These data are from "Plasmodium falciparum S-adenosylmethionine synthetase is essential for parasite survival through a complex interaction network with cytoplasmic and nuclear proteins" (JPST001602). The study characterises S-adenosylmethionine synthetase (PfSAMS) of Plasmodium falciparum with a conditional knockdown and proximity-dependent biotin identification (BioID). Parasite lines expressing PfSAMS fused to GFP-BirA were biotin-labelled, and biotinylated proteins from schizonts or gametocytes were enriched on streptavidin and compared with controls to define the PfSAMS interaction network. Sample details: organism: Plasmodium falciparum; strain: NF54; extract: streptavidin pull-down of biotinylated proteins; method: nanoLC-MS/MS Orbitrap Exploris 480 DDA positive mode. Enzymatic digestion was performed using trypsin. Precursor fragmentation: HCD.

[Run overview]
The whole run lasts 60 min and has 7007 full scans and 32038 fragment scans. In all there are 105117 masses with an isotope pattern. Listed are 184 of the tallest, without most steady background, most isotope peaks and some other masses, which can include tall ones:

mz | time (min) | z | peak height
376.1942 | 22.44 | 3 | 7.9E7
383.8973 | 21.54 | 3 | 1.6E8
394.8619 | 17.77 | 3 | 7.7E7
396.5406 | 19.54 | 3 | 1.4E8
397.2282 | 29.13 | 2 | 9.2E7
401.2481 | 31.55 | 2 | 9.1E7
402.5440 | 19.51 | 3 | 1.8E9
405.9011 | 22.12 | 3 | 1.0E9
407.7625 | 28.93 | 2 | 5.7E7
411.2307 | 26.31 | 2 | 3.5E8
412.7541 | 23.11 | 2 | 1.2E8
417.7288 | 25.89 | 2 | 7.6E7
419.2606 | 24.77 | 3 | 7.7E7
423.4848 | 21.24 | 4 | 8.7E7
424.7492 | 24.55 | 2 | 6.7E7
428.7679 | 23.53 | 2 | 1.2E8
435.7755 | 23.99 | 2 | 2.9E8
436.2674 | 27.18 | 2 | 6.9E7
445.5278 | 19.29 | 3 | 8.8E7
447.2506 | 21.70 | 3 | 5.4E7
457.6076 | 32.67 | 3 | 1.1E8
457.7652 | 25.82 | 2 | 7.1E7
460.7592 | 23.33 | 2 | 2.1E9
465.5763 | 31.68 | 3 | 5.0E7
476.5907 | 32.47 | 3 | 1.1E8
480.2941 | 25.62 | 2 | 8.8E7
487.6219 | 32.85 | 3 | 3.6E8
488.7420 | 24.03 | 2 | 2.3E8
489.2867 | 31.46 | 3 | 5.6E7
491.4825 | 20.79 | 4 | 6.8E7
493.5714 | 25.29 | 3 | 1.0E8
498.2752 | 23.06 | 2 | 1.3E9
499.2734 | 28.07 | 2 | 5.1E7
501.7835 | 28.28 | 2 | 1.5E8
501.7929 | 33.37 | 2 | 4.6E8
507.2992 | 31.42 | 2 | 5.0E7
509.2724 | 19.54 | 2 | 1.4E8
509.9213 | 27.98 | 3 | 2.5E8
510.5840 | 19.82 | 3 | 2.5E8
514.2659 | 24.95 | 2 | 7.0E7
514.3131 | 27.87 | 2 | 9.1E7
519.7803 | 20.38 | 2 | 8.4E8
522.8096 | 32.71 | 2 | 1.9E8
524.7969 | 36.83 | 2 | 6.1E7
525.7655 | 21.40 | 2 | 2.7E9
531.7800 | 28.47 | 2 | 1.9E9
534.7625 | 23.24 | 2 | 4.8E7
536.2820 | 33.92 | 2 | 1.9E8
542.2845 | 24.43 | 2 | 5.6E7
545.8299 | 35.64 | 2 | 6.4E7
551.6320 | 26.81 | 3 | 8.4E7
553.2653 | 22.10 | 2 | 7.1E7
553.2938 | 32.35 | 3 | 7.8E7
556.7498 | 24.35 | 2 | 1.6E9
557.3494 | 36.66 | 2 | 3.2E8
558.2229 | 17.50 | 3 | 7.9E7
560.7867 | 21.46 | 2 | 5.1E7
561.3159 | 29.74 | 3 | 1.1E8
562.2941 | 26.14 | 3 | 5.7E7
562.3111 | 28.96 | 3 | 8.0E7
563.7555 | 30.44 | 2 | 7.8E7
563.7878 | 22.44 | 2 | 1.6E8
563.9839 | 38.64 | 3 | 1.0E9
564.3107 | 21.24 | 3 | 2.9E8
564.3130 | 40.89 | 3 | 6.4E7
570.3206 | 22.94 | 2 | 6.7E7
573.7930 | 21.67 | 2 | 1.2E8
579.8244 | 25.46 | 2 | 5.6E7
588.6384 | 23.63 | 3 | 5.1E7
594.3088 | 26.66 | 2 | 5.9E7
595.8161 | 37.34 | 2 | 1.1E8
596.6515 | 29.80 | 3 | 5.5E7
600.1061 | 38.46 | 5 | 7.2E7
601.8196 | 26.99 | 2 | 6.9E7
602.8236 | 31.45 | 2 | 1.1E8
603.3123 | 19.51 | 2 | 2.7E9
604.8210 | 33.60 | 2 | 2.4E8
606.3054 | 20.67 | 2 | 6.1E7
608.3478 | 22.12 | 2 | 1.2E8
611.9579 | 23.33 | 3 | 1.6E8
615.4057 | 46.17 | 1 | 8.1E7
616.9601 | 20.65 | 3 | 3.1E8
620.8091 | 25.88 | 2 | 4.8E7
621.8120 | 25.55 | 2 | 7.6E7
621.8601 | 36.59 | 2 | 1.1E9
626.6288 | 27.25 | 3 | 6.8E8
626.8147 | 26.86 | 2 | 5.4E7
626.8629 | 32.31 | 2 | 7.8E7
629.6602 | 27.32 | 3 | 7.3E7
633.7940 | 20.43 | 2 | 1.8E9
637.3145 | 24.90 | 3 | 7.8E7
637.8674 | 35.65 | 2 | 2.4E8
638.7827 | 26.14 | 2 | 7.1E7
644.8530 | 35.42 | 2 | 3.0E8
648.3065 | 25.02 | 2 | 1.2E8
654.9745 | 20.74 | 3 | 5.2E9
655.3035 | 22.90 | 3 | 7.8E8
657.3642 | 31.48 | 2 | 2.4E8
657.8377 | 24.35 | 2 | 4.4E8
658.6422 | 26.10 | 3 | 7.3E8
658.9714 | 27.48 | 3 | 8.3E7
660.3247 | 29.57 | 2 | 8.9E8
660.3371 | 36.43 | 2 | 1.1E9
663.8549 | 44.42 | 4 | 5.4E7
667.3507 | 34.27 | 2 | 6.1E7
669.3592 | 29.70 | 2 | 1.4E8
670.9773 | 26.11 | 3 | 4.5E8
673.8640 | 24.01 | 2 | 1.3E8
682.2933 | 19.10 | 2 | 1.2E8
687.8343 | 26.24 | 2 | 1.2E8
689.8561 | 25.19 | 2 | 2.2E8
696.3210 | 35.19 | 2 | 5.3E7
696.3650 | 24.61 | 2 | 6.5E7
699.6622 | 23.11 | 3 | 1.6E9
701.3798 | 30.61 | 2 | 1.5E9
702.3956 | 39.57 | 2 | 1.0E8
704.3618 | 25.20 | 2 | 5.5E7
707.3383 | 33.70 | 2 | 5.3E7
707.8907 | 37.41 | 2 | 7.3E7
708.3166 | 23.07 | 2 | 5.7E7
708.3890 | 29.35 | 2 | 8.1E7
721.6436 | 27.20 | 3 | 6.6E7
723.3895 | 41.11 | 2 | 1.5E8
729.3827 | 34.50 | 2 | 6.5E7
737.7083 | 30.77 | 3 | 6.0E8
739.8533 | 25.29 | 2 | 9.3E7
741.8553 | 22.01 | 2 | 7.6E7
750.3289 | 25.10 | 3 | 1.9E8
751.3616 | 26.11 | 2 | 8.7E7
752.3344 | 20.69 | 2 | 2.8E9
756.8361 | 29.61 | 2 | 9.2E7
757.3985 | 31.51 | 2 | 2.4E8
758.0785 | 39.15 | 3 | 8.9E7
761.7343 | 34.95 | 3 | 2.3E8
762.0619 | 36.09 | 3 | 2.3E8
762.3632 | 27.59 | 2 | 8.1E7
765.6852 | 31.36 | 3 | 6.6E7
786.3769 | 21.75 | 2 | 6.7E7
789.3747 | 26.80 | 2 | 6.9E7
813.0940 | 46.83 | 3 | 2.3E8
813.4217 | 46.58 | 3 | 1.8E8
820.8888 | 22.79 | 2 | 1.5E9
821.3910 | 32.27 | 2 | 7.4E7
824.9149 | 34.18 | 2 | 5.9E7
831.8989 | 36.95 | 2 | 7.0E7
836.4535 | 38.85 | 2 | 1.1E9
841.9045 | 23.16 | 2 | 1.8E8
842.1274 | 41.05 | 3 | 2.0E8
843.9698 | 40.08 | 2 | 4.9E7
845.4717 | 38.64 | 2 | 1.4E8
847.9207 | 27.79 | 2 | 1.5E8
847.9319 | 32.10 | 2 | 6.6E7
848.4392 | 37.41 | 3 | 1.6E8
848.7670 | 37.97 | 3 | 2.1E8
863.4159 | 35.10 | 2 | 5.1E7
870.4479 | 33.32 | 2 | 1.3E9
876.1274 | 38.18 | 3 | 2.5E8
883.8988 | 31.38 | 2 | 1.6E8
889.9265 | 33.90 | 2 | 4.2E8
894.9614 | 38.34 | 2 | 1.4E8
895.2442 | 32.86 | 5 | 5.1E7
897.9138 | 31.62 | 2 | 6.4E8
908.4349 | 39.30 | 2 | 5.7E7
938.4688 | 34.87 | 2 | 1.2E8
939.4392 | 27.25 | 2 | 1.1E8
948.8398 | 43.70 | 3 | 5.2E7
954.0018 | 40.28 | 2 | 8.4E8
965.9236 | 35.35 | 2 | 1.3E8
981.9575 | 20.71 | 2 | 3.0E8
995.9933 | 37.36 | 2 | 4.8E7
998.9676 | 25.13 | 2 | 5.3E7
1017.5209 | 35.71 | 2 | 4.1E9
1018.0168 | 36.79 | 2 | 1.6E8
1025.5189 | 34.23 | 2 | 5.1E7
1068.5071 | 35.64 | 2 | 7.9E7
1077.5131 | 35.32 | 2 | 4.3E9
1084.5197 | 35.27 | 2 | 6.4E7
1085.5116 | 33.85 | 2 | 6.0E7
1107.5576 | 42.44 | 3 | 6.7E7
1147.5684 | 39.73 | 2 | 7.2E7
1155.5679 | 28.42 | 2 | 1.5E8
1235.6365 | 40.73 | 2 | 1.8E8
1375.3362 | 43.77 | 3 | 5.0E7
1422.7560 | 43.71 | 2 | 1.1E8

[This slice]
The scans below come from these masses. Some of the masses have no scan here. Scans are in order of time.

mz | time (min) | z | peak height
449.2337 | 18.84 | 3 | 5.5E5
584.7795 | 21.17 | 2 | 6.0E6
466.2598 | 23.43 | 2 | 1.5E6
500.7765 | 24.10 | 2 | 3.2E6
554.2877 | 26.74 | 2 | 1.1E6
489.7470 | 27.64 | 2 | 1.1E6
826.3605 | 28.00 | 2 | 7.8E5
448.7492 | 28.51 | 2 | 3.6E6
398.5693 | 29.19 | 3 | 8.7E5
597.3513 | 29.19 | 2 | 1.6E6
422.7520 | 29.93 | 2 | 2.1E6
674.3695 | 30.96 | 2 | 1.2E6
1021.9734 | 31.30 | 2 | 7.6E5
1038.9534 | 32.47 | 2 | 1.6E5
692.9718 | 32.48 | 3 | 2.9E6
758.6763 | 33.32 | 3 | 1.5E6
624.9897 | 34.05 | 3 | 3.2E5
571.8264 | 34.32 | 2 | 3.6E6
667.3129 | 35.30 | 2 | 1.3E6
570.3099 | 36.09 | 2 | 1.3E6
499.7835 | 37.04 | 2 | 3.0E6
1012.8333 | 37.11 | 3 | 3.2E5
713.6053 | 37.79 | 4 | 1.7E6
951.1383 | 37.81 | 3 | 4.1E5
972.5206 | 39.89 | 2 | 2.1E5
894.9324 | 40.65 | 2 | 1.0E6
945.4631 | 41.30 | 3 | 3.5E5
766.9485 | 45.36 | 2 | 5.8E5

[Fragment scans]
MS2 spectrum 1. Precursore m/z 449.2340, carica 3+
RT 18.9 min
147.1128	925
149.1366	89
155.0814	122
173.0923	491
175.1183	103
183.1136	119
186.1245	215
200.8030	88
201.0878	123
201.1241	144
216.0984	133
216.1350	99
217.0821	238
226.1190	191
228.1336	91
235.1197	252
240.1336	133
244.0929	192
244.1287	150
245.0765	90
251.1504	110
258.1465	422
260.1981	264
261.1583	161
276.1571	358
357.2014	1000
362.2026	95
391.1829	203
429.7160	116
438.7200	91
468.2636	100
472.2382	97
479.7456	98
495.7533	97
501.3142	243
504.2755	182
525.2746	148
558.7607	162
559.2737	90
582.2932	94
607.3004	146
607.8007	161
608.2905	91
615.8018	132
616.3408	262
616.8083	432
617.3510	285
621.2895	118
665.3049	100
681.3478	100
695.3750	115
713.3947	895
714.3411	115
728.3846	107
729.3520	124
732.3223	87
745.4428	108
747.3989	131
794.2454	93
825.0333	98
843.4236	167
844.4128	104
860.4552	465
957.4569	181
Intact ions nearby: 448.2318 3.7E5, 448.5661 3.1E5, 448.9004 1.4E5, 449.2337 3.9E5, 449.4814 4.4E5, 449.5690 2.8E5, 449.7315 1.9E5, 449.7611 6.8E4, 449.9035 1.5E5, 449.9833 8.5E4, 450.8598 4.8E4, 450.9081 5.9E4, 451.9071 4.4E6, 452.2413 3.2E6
Peptide candidates:
1. IDEQDKIIDEK - 0.99
Fragment ions: 147.1128 is y1, 201.1241 is a2, 258.1465 is y2-H2O, 276.1571 is y2, 391.1829 is y3, 504.2755 is y4, 607.8007 is y10-H2O^2+, 608.2905 is y10-NH3^2+, 616.8083 is y10^2+, 617.3510 is y5, 729.3520 is b6, 745.4428 is y6, 860.4552 is y7

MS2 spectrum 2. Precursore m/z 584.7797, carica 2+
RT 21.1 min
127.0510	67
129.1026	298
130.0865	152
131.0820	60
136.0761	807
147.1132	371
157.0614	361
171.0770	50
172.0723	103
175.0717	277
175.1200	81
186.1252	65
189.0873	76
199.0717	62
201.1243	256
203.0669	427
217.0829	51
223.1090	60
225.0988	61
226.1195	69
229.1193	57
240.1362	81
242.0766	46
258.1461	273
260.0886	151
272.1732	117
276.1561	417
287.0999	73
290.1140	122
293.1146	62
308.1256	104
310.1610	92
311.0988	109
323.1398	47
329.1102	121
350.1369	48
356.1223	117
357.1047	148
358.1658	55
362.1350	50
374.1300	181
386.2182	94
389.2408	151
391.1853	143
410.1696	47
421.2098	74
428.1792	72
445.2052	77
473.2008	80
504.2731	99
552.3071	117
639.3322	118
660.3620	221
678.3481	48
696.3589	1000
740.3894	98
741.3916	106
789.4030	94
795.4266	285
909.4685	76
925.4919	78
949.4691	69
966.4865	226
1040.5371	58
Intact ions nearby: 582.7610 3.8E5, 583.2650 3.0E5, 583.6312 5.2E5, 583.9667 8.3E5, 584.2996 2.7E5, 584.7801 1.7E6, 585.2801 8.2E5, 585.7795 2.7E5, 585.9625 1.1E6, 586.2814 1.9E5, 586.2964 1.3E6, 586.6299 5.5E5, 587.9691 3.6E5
Peptide candidates:
1. SDGNVGSYLEK - 0.99
Fragment ions: 129.1026 is y1-H2O, 130.0865 is y1-NH3, 136.0761 is imm Y, 147.1132 is y1, 172.0723 is int(GN), 175.0717 is a2, 203.0669 is b2, 242.0766 is b3-H2O, 258.1461 is y2-H2O, 260.0886 is b3, 276.1561 is y2, 287.0999 is int(DGN), 290.1140 is int(GSY-H2O), 308.1256 is int(GSY), 356.1223 is b4-H2O, 357.1047 is b4-NH3, 374.1300 is b4, 389.2408 is y3, 421.2098 is int(GSYL), 445.2052 is a5, 473.2008 is b5, 552.3071 is y4, 639.3322 is y5, 678.3481 is y6-H2O, 696.3589 is y6, 795.4266 is y7, 909.4685 is y8, 949.4691 is y9-NH3, 966.4865 is y9

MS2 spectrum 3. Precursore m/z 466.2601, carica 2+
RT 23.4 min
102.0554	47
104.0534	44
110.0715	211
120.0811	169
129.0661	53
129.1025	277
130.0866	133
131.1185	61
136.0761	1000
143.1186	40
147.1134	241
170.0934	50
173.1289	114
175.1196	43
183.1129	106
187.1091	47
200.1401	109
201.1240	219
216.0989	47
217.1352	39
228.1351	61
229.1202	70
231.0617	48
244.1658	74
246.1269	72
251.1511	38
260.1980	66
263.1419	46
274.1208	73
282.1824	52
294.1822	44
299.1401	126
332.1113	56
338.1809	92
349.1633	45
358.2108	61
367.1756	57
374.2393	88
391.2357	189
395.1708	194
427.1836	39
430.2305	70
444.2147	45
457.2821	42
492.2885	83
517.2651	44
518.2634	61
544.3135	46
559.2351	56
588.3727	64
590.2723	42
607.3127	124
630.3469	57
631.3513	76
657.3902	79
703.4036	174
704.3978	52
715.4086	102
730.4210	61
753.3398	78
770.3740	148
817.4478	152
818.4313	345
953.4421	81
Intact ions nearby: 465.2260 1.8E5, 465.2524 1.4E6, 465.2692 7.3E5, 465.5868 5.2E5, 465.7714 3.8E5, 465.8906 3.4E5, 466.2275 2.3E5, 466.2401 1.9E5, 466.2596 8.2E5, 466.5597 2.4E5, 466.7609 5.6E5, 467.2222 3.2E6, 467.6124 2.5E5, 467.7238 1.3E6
Peptide candidates:
1. IDDTLNIK - 0.99
Fragment ions: 129.1025 is y1-H2O, 130.0866 is y1-NH3, 147.1134 is y1, 201.1240 is a2, 229.1202 is b2, 244.1658 is y4^2+, 260.1980 is y2, 332.1113 is int(DDT), 374.2393 is y3, 427.1836 is b4-H2O, 588.3727 is y5, 703.4036 is y6, 818.4313 is y7

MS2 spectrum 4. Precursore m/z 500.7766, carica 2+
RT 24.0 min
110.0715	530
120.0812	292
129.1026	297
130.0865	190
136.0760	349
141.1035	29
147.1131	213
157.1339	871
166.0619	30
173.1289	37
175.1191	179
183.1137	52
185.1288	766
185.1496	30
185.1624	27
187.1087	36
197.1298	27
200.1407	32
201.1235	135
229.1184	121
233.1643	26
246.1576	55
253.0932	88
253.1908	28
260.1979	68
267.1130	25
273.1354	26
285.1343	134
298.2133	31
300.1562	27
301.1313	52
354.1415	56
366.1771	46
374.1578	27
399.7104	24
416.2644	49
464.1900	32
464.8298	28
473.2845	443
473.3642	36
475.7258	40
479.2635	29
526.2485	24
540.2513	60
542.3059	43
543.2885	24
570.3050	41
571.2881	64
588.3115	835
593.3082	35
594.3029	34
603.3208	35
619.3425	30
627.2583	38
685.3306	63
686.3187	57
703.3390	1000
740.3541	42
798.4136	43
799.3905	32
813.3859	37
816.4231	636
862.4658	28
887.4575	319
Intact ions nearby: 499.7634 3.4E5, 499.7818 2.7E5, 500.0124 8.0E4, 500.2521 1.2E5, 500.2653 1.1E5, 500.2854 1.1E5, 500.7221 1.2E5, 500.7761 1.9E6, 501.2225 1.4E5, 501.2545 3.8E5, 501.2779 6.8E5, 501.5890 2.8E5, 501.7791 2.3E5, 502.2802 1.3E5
Peptide candidates:
1. LALWEGPSK - 0.40
Fragment ions: 129.1026 is y1-H2O, 130.0865 is y1-NH3, 147.1131 is y1, 157.1339 is a2, 185.1288 is b2, 298.2133 is b3, 399.7104 is y7-H2O^2+, 685.3306 is y6-H2O, 686.3187 is y6-NH3, 703.3390 is y6, 798.4136 is y7-H2O, 799.3905 is y7-NH3, 816.4231 is y7, 887.4575 is y8

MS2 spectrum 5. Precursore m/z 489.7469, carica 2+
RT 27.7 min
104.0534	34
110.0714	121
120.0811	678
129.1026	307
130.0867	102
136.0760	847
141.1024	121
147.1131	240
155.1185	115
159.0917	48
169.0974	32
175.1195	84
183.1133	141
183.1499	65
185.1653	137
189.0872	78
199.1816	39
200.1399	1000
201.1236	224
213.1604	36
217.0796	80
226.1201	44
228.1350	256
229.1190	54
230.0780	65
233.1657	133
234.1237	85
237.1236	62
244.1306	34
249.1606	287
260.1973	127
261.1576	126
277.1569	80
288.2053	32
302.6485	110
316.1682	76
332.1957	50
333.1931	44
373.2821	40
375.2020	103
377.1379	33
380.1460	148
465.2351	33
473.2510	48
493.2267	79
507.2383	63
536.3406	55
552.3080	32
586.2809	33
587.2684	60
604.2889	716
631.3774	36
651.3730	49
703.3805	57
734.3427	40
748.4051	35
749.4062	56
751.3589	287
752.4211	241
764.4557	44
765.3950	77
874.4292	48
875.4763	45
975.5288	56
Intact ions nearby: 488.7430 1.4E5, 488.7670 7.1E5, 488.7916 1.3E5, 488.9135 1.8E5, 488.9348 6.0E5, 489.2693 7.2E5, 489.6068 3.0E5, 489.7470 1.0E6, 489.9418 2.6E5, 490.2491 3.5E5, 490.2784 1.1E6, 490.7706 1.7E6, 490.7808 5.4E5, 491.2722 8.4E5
Peptide candidates:
1. NLFPSMNR - 0.95
Fragment ions: 104.0534 is imm M, 120.0811 is imm F, 175.1195 is y1, 200.1399 is a2, 228.1350 is b2, 302.6485 is y5^2+, 375.2020 is b3, 507.2383 is y4, 586.2809 is y5-H2O, 587.2684 is y5-NH3, 604.2889 is y5, 751.3589 is y6

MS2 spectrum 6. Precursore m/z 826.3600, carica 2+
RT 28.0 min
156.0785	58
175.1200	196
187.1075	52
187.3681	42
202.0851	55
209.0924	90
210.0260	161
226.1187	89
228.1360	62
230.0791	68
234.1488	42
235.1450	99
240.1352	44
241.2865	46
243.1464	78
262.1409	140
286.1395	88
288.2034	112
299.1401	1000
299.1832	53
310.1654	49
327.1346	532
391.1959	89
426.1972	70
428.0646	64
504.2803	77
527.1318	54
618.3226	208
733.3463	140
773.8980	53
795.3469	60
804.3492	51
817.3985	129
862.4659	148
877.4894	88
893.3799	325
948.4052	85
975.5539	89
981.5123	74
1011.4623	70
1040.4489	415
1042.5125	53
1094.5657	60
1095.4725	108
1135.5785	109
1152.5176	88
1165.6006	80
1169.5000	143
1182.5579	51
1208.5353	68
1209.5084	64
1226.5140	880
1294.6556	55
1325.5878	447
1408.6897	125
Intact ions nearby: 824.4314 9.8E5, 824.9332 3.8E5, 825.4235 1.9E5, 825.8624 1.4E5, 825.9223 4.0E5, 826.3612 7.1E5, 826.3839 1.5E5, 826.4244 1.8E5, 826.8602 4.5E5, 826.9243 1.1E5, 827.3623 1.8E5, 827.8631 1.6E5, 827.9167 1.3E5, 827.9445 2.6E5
Peptide candidates:
1. YYVGEFC(cam)DNLSER - 0.99
Fragment ions: 175.1200 is y1, 228.1360 is int(NL), 230.0791 is int(DN), 286.1395 is int(VGE), 299.1401 is a2, 327.1346 is b2, 391.1959 is y3, 426.1972 is b3, 504.2803 is y4, 618.3226 is y5, 733.3463 is y6, 893.3799 is y7, 1040.4489 is y8, 1169.5000 is y9, 1226.5140 is y10, 1325.5878 is y11

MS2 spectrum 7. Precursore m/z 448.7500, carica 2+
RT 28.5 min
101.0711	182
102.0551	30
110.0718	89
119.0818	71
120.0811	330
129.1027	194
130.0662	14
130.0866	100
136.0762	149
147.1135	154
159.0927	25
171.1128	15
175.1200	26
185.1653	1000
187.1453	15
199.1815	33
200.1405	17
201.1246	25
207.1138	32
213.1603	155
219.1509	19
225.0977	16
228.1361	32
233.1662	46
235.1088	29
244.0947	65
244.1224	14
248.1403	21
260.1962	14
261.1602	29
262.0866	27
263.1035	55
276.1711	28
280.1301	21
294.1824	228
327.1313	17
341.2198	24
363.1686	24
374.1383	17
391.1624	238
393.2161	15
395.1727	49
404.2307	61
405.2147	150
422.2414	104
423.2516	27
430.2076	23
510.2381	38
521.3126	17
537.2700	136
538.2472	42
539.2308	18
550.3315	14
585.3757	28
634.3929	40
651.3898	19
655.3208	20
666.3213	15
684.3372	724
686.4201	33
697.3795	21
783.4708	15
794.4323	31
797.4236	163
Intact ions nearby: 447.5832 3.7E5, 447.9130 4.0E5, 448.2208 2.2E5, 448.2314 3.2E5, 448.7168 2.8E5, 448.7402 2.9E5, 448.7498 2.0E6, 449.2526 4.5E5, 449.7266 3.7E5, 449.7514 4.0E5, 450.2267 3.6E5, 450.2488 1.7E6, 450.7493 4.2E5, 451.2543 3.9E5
Peptide candidates:
1. VIFDQFK - 0.99
Fragment ions: 101.0711 is imm Q, 120.0811 is imm F, 129.1027 is y1-H2O, 130.0866 is y1-NH3, 147.1135 is y1, 185.1653 is a2, 213.1603 is b2, 233.1662 is int(IF-CO), 235.1088 is int(FD-CO), 244.0947 is int(DQ), 261.1602 is int(IF), 263.1035 is int(FD), 276.1711 is y2-H2O, 294.1824 is y2, 391.1624 is int(FDQ), 404.2307 is y3-H2O, 405.2147 is y3-NH3, 422.2414 is y3, 537.2700 is y4, 666.3213 is y5-H2O, 684.3372 is y5, 797.4236 is y6

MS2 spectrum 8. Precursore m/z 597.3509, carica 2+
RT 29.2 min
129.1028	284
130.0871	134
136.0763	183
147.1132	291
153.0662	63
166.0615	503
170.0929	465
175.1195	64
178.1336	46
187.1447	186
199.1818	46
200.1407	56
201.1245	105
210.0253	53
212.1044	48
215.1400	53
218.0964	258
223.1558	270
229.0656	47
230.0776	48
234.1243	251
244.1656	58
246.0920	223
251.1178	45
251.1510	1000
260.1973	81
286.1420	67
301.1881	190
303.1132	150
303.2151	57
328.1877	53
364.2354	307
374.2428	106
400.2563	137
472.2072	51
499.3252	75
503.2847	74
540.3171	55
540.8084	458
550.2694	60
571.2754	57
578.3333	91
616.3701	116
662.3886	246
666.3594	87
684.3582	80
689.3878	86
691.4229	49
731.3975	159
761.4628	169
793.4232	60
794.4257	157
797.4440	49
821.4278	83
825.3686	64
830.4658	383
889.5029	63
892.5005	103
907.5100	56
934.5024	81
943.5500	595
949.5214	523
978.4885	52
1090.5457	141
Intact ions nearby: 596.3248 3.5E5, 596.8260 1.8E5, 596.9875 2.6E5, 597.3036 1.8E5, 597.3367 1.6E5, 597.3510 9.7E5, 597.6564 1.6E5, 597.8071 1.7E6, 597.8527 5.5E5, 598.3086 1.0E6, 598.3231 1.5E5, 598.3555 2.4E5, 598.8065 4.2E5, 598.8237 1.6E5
Peptide candidates:
1. IHLVDIENIK - 0.99
Fragment ions: 129.1028 is y1-H2O, 130.0871 is y1-NH3, 147.1132 is y1, 223.1558 is a2, 251.1510 is b2, 260.1973 is y2, 328.1877 is int(LVD), 364.2354 is b3, 374.2428 is y3, 472.2072 is int(DIEN), 503.2847 is y4, 540.8084 is y9^2+, 578.3333 is b5, 616.3701 is y5, 691.4229 is b6, 731.3975 is y6, 830.4658 is y7, 934.5024 is b8, 943.5500 is y8

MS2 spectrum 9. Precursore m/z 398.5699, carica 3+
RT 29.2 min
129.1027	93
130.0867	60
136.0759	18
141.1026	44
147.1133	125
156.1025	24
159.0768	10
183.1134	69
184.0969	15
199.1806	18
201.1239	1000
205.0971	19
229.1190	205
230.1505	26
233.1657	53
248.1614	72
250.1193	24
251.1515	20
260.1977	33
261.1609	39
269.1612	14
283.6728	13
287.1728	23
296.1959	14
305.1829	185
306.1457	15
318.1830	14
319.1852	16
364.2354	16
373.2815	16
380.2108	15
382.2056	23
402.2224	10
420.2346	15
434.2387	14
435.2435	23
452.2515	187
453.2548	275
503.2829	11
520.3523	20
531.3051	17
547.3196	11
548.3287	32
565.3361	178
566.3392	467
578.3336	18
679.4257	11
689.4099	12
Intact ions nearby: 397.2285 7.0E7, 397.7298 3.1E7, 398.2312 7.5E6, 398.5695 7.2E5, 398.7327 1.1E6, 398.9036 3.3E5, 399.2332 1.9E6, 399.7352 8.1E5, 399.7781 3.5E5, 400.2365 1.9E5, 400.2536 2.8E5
Same neutral mass as scan 8, at another charge and at about the same time. The peaks in common include scan 8's b2, b3, b5, y1, y2 and y4.
Peptide candidates:
1. IHLVDIENIK - 0.90
Fragment ions: 129.1027 is y1-H2O, 130.0867 is y1-NH3, 147.1133 is y1, 251.1515 is b2, 260.1977 is y2, 364.2354 is b3, 503.2829 is y4, 578.3336 is b5

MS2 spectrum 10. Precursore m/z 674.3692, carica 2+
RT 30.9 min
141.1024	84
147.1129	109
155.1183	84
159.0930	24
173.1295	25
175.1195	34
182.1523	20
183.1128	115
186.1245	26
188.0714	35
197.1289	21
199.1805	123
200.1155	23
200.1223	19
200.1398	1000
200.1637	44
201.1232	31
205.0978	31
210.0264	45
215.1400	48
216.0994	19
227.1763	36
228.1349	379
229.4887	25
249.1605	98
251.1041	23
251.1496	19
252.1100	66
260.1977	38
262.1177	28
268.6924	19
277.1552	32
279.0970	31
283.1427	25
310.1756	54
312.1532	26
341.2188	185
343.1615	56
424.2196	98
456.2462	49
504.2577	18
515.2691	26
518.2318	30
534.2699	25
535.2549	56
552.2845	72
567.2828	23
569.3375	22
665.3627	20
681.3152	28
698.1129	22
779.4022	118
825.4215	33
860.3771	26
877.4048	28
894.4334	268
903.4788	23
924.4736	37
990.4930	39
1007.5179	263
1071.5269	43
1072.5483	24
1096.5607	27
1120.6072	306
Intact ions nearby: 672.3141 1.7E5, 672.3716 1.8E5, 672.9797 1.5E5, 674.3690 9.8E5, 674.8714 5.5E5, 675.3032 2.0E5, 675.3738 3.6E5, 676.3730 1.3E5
Peptide candidates:
1. NILIDNLQNYK - 0.99
Fragment ions: 147.1129 is y1, 199.1805 is int(IL-CO), 200.1398 is a2, 227.1763 is int(IL), 228.1349 is b2, 310.1756 is y2, 341.2188 is b3, 343.1615 is int(IDN), 424.2196 is y3, 456.2462 is int(LIDN), 504.2577 is y8^2+, 534.2699 is y4-H2O, 535.2549 is y4-NH3, 665.3627 is y5, 779.4022 is y6, 877.4048 is y7-NH3, 894.4334 is y7, 990.4930 is y8-NH3, 1007.5179 is y8, 1120.6072 is y9

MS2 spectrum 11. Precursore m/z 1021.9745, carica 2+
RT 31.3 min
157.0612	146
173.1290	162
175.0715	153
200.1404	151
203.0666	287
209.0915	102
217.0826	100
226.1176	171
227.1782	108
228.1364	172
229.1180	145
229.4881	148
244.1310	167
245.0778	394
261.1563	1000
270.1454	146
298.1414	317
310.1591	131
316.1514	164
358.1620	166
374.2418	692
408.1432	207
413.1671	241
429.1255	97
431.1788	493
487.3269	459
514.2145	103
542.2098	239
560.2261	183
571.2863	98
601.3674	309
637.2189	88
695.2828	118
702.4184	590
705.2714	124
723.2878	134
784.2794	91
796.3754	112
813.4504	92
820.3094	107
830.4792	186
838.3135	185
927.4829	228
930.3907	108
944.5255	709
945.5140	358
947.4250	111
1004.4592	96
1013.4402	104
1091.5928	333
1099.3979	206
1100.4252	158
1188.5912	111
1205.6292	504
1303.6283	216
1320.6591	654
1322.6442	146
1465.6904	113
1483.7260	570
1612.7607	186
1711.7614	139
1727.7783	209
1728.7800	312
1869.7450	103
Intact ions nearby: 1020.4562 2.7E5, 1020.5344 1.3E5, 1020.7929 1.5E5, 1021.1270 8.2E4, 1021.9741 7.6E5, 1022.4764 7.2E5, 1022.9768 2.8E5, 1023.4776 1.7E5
Peptide candidates:
1. N(deam)SIDEYDNFNQTNLLNK - 0.99
Fragment ions: 175.0715 is a2, 200.1404 is int(NL-CO), 203.0666 is b2, 217.0826 is int(DE-CO), 227.1782 is int(LL), 228.1364 is int(NL), 229.1180 is int(ID), 244.1310 is y2-NH3, 245.0778 is int(DE), 261.1563 is y2, 298.1414 is b3-H2O, 316.1514 is b3, 358.1620 is int(IDE), 374.2418 is y3, 408.1432 is int(DEY), 413.1671 is b4-H2O, 431.1788 is b4, 487.3269 is y4, 542.2098 is b5-H2O, 560.2261 is b5, 601.3674 is y5, 702.4184 is y6, 705.2714 is b6-H2O, 723.2878 is b6, 813.4504 is y7-NH3, 820.3094 is b7-H2O, 830.4792 is y7, 838.3135 is b7, 927.4829 is y8-NH3, 944.5255 is y8, 1091.5928 is y9, 1188.5912 is y10-NH3, 1205.6292 is y10, 1303.6283 is y11-NH3, 1320.6591 is y11, 1483.7260 is y12, 1612.7607 is y13, 1727.7783 is y14, 1728.7800 is y14 iso1

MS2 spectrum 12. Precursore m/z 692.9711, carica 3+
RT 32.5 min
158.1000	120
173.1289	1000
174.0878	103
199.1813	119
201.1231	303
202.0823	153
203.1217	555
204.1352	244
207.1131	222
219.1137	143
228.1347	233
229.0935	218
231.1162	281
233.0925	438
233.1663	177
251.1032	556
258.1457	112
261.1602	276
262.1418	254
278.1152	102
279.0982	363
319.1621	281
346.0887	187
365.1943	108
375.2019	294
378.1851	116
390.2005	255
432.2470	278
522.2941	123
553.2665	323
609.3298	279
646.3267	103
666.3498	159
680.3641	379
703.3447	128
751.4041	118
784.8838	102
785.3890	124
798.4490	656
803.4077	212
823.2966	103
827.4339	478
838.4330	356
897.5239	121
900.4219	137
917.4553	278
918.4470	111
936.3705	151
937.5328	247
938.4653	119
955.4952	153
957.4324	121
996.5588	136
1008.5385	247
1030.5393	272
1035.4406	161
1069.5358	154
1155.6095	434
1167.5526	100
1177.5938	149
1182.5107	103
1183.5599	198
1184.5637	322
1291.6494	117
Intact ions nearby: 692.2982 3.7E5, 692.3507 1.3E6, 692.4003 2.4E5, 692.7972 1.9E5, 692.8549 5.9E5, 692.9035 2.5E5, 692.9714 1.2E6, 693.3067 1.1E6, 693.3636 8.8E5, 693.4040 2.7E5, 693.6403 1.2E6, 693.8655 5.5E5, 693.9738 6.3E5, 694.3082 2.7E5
Peptide candidates:
1. YDDDYNNFLNHLYNEK - 0.99
Fragment ions: 251.1032 is a2, 258.1457 is y2-H2O, 279.0982 is b2, 346.0887 is int(DDD), 365.1943 is int(LNH), 375.2019 is int(NFL), 390.2005 is y3, 553.2665 is y4, 646.3267 is y10^2+, 666.3498 is y5, 703.3447 is y11^2+, 784.8838 is y12^2+, 785.3890 is y6-H2O, 803.4077 is y6, 900.4219 is y7-NH3, 917.4553 is y7, 957.4324 is y15^2+, 1030.5393 is y8, 1177.5938 is y9, 1291.6494 is y10

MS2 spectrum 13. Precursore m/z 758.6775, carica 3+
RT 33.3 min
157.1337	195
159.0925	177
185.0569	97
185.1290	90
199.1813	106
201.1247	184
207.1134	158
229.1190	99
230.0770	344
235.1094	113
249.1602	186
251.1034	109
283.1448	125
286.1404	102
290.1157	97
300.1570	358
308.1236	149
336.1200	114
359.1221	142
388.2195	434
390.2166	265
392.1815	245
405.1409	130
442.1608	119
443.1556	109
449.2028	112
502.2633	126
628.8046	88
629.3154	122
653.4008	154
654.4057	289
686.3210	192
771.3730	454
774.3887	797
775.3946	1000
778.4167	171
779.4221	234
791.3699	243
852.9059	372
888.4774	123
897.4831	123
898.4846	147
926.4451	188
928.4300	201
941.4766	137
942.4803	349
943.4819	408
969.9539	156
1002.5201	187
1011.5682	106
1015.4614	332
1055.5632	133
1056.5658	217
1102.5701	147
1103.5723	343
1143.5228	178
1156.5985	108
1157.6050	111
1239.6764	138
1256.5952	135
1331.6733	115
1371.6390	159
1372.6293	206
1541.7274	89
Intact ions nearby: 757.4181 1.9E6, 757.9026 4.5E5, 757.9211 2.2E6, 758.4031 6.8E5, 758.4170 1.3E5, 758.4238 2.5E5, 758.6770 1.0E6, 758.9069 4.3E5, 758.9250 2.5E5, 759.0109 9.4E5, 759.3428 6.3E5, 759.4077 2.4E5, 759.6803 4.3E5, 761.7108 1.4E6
Peptide candidates:
1. N(deam)GYSFYGIDLQSHGQSEGWK - 0.95
Fragment ions: 159.0925 is imm W, 286.1404 is int(GID), 308.1236 is a3, 336.1200 is b3, 390.2166 is y3, 405.1409 is b4-H2O, 449.2028 is int(YGID), 628.8046 is y11^2+, 686.3210 is y12^2+, 771.3730 is y14^2+, 791.3699 is y7, 852.9059 is y15^2+, 926.4451 is y16^2+, 928.4300 is y8, 969.9539 is y17^2+, 1015.4614 is y9, 1143.5228 is y10, 1256.5952 is y11, 1371.6390 is y12, 1541.7274 is y14

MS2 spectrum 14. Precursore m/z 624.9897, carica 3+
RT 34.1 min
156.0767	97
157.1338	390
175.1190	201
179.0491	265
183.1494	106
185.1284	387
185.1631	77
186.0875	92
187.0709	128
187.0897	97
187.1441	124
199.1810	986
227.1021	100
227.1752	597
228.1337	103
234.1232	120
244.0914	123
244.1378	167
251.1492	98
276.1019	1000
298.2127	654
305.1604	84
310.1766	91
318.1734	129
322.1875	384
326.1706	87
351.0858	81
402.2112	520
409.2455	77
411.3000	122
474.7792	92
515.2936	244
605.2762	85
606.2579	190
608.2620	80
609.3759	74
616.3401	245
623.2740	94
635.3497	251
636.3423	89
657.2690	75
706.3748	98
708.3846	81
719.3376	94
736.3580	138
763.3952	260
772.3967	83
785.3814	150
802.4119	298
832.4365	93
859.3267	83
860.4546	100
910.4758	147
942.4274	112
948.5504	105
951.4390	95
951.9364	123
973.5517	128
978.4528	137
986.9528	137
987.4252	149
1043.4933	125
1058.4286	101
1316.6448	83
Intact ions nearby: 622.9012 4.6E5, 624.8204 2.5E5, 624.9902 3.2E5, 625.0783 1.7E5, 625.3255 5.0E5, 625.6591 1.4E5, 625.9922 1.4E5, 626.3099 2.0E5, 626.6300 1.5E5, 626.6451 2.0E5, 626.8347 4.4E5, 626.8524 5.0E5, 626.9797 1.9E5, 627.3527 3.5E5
Peptide candidates:
1. QELHDILNFGAPEVYK - 0.90
Fragment ions: 310.1766 is y2, 318.1734 is y5^2+, 409.2455 is y3, 605.2762 is b5-H2O, 606.2579 is b5-NH3, 623.2740 is b5, 635.3497 is y5, 706.3748 is y6, 719.3376 is b6-NH3, 736.3580 is b6, 763.3952 is y7, 832.4365 is b7-NH3, 910.4758 is y8

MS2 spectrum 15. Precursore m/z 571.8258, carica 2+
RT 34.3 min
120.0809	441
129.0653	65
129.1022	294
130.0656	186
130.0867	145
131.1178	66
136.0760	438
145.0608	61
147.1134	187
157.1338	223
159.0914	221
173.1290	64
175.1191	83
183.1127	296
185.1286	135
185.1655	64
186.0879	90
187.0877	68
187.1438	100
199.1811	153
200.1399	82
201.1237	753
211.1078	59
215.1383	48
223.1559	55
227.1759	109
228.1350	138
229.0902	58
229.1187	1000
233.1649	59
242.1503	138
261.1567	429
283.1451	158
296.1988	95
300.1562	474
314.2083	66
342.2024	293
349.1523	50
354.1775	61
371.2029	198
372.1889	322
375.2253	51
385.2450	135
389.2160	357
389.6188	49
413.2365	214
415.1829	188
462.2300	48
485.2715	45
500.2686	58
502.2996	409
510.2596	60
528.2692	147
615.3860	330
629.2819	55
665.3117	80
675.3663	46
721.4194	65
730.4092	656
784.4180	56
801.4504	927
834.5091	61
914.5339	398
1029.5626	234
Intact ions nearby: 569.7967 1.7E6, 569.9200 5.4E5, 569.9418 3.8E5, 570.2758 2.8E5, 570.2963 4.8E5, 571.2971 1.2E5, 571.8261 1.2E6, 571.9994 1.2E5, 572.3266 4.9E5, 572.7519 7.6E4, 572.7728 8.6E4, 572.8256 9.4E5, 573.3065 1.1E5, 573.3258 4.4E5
Peptide candidates:
1. LDIADIIQNK - 0.99
Fragment ions: 129.1022 is y1-H2O, 130.0867 is y1-NH3, 147.1134 is y1, 157.1338 is int(IA-CO), 185.1286 is int(IA), 199.1811 is int(II-CO), 201.1237 is a2, 211.1078 is b2-H2O, 227.1759 is int(II), 229.1187 is b2, 242.1503 is int(IQ), 261.1567 is y2, 300.1562 is int(DIA), 314.2083 is a3, 342.2024 is b3, 371.2029 is y3-H2O, 372.1889 is y3-NH3, 385.2450 is a4, 389.2160 is y3, 413.2365 is b4, 415.1829 is int(DIAD), 485.2715 is y4-NH3, 502.2996 is y4, 510.2596 is b5-H2O, 528.2692 is b5, 615.3860 is y5, 730.4092 is y6, 784.4180 is y7-NH3, 801.4504 is y7, 914.5339 is y8, 1029.5626 is y9

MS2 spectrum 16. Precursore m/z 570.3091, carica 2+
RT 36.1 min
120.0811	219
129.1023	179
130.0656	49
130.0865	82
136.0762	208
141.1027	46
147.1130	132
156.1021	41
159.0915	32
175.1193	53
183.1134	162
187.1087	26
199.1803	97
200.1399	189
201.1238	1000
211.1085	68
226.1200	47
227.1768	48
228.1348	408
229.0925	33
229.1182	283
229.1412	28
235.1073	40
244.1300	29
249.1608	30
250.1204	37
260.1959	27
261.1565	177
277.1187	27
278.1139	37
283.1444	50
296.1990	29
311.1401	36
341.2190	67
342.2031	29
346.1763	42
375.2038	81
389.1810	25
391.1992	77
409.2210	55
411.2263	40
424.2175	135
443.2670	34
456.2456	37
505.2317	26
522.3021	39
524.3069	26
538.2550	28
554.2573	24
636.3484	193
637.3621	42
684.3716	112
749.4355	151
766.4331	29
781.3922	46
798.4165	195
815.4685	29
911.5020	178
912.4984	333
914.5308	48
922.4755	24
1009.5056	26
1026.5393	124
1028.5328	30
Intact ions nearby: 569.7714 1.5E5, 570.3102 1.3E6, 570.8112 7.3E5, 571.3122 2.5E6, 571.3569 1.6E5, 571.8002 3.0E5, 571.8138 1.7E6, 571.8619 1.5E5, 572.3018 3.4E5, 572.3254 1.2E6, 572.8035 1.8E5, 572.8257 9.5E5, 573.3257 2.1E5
Peptide candidates:
1. DIINIFYNK - 0.99
Fragment ions: 120.0811 is imm F, 129.1023 is y1-H2O, 130.0865 is y1-NH3, 136.0762 is imm Y, 147.1130 is y1, 199.1803 is int(II-CO), 200.1399 is int(IN-CO), 201.1238 is a2, 211.1085 is b2-H2O, 227.1768 is int(II), 228.1348 is int(IN), 229.1182 is b2, 244.1300 is y2-NH3, 250.1204 is int(YN-CO), 261.1565 is y2, 278.1139 is int(YN), 283.1444 is int(FY-CO), 311.1401 is int(FY), 341.2190 is int(IIN), 342.2031 is b3, 375.2038 is int(NIF), 391.1992 is y6-NH3^2+, 424.2175 is y3, 456.2456 is b4, 554.2573 is y4-NH3, 684.3716 is y5, 781.3922 is y6-NH3, 798.4165 is y6, 911.5020 is y7

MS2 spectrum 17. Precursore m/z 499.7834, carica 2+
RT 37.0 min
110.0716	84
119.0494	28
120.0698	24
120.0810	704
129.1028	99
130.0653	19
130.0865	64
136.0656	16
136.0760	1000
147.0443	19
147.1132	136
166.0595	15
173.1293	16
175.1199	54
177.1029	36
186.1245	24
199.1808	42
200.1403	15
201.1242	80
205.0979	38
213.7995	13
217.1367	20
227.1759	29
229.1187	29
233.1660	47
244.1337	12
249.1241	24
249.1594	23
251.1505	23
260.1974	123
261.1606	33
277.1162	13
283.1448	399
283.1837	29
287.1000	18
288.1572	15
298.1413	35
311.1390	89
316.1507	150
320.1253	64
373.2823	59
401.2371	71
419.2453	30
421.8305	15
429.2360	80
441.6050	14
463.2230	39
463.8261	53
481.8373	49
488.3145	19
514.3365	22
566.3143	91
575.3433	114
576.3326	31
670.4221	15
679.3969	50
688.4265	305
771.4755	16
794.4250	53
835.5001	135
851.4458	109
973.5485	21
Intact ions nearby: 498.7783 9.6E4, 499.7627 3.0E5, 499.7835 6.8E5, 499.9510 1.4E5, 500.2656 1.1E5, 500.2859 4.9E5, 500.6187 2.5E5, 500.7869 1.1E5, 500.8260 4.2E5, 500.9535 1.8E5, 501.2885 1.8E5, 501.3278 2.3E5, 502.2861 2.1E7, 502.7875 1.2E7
Peptide candidates:
1. YFLSDILK - 0.99
Fragment ions: 120.0810 is imm F, 129.1028 is y1-H2O, 130.0865 is y1-NH3, 136.0760 is imm Y, 147.1132 is y1, 173.1293 is int(LS-CO), 199.1808 is int(IL-CO), 201.1242 is int(LS), 227.1759 is int(IL), 229.1187 is int(DI), 233.1660 is int(FL-CO), 260.1974 is y2, 261.1606 is int(FL), 283.1448 is a2, 298.1413 is int(LSD-H2O), 311.1390 is b2, 316.1507 is int(LSD), 373.2823 is y3, 429.2360 is int(LSDI), 463.2230 is int(FLSD), 488.3145 is y4, 575.3433 is y5, 670.4221 is y6-H2O, 688.4265 is y6, 835.5001 is y7

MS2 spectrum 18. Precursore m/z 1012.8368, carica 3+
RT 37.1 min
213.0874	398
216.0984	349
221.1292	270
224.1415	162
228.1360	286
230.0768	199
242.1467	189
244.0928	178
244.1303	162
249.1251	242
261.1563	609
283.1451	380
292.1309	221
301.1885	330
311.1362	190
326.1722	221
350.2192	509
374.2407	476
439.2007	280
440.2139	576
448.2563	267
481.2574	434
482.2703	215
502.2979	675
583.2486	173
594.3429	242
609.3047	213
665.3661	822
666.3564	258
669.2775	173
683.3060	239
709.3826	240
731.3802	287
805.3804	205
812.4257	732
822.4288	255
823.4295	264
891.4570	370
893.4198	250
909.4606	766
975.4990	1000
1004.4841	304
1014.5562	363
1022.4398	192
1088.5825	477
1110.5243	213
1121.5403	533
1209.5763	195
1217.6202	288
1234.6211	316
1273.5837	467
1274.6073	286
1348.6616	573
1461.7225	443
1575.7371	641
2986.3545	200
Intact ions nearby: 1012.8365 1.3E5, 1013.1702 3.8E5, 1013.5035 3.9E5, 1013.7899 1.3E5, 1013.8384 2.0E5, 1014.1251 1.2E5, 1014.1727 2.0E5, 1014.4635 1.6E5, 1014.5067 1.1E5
Peptide candidates:
1. VIHMLNNSPDLNINDEELYFYQINK - 0.99
Fragment ions: 213.0874 is int(PD), 228.1360 is int(LN), 230.0768 is int(ND), 244.1303 is y2-NH3, 261.1563 is y2, 283.1451 is int(YF-CO), 292.1309 is int(YQ), 311.1362 is int(YF), 326.1722 is int(PDL), 350.2192 is b3, 374.2407 is y3, 439.2007 is int(FYQ), 440.2139 is int(PDLN), 481.2574 is b4, 502.2979 is y4, 594.3429 is b5, 609.3047 is y9^2+, 665.3661 is y5, 731.3802 is b13^2+, 812.4257 is y6, 822.4288 is b7, 823.4295 is b7 iso1, 891.4570 is b8-H2O, 893.4198 is y14-NH3^2+, 909.4606 is b8, 975.4990 is y7, 1088.5825 is y8, 1121.5403 is b10, 1217.6202 is y9, 1234.6211 is b11, 1348.6616 is b12, 1575.7371 is y12

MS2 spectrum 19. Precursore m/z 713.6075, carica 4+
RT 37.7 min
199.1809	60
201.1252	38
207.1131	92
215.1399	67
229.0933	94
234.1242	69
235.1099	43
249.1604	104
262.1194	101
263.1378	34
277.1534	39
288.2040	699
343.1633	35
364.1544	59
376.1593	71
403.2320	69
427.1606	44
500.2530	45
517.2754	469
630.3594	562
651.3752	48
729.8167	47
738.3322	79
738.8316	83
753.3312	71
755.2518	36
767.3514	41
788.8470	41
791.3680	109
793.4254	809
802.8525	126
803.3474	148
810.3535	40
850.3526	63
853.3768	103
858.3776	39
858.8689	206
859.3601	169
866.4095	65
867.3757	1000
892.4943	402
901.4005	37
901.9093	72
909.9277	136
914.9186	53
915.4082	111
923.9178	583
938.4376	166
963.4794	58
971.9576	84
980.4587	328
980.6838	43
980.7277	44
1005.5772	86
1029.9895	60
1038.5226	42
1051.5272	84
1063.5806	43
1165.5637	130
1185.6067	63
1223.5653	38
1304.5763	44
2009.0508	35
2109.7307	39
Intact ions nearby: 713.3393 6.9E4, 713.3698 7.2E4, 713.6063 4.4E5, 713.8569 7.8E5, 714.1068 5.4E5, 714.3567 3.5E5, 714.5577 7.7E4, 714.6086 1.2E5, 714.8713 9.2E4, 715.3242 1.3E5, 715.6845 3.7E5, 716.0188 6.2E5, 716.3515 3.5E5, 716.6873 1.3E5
Peptide candidates:
1. NNNTVSHVIEDHDEEILVYLNDIR - 0.99
Fragment ions: 201.1252 is int(TV), 229.0933 is b2, 249.1604 is int(YL-CO), 263.1378 is int(VY), 277.1534 is int(YL), 288.2040 is y2, 343.1633 is int(LND), 403.2320 is y3, 427.1606 is b4-NH3, 500.2530 is y4-NH3, 517.2754 is y4, 630.3594 is y5, 729.8167 is b13-NH3^2+, 738.3322 is b13^2+, 738.8316 is b13^2+ iso1, 767.3514 is b7, 793.4254 is y6, 802.8525 is b14^2+, 803.3474 is b14^2+ iso1, 858.3776 is b15-H2O^2+, 858.8689 is b15-NH3^2+, 866.4095 is b8, 867.3757 is b15^2+, 892.4943 is y7, 914.9186 is b16-H2O^2+, 915.4082 is b16-NH3^2+, 923.9178 is b16^2+, 980.4587 is b17^2+, 1005.5772 is y8, 1029.9895 is b18^2+, 1223.5653 is b11

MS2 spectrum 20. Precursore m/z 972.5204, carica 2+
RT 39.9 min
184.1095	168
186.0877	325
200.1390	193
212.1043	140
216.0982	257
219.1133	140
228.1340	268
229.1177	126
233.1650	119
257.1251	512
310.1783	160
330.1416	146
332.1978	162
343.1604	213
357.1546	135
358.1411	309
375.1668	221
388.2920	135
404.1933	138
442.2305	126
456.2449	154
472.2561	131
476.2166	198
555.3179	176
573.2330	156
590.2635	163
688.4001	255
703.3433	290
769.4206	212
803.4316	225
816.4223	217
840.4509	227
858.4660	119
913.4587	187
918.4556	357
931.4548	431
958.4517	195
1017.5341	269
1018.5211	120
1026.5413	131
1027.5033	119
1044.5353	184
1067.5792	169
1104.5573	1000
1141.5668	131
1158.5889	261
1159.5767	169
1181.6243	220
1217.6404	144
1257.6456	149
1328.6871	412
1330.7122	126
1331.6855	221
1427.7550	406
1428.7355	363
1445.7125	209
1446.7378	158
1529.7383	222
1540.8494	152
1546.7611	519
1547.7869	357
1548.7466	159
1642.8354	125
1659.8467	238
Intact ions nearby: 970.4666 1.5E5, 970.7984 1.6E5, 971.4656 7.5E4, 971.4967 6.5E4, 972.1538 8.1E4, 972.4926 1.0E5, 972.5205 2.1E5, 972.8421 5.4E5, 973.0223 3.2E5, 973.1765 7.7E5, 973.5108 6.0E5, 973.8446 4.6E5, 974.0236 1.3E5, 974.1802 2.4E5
Peptide candidates:
1. GQAFIVFNNIASSTLAYK - 0.99
Fragment ions: 186.0877 is b2, 257.1251 is b3, 310.1783 is y2, 332.1978 is int(AFI), 404.1933 is b4, 769.4206 is y7, 840.4509 is y8, 1067.5792 is y10, 1158.5889 is b11-NH3, 1181.6243 is y11, 1328.6871 is y12, 1331.6855 is b13-H2O, 1427.7550 is y13, 1540.8494 is y14
Further peaks fit a co-eluting peptide: NPYTNILDINVITNNISVDDNADKIK (3+), giving 212.1043 is b2, 375.1668 is b3, 388.2920 is y3, 476.2166 is b4, 590.2635 is b5, 688.4001 is y6, 703.3433 is b6, 803.4316 is y7, 918.4556 is y8, 931.4548 is b8, 1044.5353 is b9, 1104.5573 is y10, 1217.6404 is y11

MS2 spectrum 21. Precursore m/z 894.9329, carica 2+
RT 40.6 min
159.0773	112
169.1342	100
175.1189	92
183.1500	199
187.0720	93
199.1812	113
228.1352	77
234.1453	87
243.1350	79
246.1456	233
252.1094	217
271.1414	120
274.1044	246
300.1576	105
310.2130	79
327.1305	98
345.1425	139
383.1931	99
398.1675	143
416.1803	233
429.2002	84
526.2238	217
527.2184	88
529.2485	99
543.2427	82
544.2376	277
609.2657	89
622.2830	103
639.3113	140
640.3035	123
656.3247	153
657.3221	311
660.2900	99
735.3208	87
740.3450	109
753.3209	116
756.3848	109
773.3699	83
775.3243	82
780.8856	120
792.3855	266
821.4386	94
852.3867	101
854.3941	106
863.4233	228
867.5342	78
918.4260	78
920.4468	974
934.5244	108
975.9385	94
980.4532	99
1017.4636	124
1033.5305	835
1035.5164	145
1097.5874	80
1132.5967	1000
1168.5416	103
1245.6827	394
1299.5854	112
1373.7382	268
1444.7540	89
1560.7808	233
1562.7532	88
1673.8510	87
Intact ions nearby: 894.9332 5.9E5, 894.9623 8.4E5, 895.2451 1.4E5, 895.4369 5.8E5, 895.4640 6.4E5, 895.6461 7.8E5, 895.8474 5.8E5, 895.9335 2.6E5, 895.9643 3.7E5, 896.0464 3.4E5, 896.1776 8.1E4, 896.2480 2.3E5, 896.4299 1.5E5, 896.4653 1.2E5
Peptide candidates:
1. DALENIDPATQMMILN - 0.90
Fragment ions: 159.0773 is a2, 187.0720 is b2, 228.1352 is y2-H2O, 246.1456 is y2, 300.1576 is b3, 429.2002 is b4, 526.2238 is b5-NH3, 543.2427 is b5, 656.3247 is b6, 1168.5416 is b11, 1299.5854 is b12, 1673.8510 is y15

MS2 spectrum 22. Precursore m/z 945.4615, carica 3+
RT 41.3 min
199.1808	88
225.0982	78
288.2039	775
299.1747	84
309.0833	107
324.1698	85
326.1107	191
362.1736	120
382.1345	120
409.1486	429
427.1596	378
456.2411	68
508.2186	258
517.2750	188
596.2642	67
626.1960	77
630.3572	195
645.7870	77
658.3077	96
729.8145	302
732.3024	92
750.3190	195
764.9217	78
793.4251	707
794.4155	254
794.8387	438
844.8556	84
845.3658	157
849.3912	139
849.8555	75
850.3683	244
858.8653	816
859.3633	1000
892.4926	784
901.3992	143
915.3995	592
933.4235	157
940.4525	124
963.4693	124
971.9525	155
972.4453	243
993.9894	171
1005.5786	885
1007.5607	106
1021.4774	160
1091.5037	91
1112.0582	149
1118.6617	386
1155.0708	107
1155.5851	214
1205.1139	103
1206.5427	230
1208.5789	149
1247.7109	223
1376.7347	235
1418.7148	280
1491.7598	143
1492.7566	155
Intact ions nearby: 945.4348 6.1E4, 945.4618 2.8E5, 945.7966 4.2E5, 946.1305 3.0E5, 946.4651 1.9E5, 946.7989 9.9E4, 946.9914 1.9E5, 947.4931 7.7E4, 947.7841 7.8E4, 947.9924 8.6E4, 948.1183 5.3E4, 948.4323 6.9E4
Peptide candidates:
1. N(-nh3)NNTVSHVIEDHDEEILVYLNDIR - 0.25
2. NN(-nh3)NTVSHVIEDHDEEILVYLNDIR - 0.25
3. NNN(-nh3)TVSHVIEDHDEEILVYLNDIR - 0.25
Too few site-determining ions to place the modification firmly.
Fragment ions, taking the likeliest candidate: 225.0982 is int(SH), 288.2039 is y2, 309.0833 is b3-NH3, 324.1698 is int(VSH), 326.1107 is b3, 382.1345 is int(EDH), 409.1486 is b4-H2O, 427.1596 is b4, 508.2186 is b5-H2O, 517.2750 is y4, 630.3572 is y5, 729.8145 is b13^2+, 732.3024 is b7-H2O, 750.3190 is b7, 793.4251 is y6, 849.3912 is b8, 849.8555 is b15-H2O^2+, 858.8653 is b15^2+, 859.3633 is b15^2+ iso1, 892.4926 is y7, 915.3995 is b16^2+, 971.9525 is b17^2+, 1005.5786 is y8, 1021.4774 is b18^2+, 1091.5037 is b10, 1118.6617 is y9, 1155.0708 is y19^2+, 1206.5427 is b11, 1247.7109 is y10, 1376.7347 is y11, 1491.7598 is y12, 1492.7566 is y12 iso1

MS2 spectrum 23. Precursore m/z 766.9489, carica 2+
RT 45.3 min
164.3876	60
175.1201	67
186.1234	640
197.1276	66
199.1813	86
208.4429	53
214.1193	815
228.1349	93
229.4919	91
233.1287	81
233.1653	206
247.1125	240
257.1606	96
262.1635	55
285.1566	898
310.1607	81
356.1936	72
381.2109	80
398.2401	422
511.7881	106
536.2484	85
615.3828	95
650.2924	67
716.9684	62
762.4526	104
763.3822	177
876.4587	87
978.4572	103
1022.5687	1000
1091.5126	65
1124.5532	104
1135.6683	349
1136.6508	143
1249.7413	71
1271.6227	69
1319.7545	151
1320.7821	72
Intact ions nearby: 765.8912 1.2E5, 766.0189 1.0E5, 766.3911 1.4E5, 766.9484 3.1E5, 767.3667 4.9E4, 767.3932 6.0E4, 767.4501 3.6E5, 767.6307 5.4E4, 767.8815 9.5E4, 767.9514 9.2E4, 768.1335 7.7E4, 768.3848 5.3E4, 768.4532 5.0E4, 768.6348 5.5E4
Peptide candidates:
1. NVAILPYFQNLLK - 0.99
Fragment ions: 186.1234 is a2, 214.1193 is b2, 228.1349 is int(NL), 257.1606 is a3, 285.1566 is b3, 356.1936 is int(QNL), 381.2109 is b4-NH3, 398.2401 is b4, 511.7881 is y8^2+, 536.2484 is int(PYFQ), 615.3828 is y5, 650.2924 is int(PYFQN), 762.4526 is y6, 763.3822 is int(PYFQNL), 1022.5687 is y8

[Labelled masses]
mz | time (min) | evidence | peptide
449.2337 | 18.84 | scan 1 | IDEQDKIIDEK
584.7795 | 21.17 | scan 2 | SDGNVGSYLEK
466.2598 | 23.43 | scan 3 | IDDTLNIK
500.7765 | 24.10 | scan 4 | LALWEGPSK (only a guess)
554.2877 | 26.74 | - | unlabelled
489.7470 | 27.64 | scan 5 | NLFPSMNR
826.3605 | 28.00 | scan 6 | YYVGEFC(cam)DNLSER
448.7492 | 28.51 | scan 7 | VIFDQFK
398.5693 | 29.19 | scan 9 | IHLVDIENIK
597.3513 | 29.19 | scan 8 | IHLVDIENIK
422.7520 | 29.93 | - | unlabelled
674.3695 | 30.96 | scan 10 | NILIDNLQNYK
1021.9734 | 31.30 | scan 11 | N(deam)SIDEYDNFNQTNLLNK
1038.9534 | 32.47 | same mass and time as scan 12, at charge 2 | YDDDYNNFLNHLYNEK
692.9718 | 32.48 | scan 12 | YDDDYNNFLNHLYNEK
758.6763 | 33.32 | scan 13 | N(deam)GYSFYGIDLQSHGQSEGWK
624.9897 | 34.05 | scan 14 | QELHDILNFGAPEVYK
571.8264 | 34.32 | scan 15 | LDIADIIQNK
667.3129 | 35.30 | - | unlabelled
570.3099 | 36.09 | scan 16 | DIINIFYNK
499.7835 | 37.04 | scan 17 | YFLSDILK
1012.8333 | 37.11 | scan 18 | VIHMLNNSPDLNINDEELYFYQINK
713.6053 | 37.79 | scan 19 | NNNTVSHVIEDHDEEILVYLNDIR
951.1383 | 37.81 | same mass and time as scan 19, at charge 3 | NNNTVSHVIEDHDEEILVYLNDIR
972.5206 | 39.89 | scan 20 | GQAFIVFNNIASSTLAYK
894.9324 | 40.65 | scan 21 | DALENIDPATQMMILN
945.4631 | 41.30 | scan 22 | N(-nh3)NNTVSHVIEDHDEEILVYLNDIR (only a guess)
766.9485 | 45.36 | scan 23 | NVAILPYFQNLLK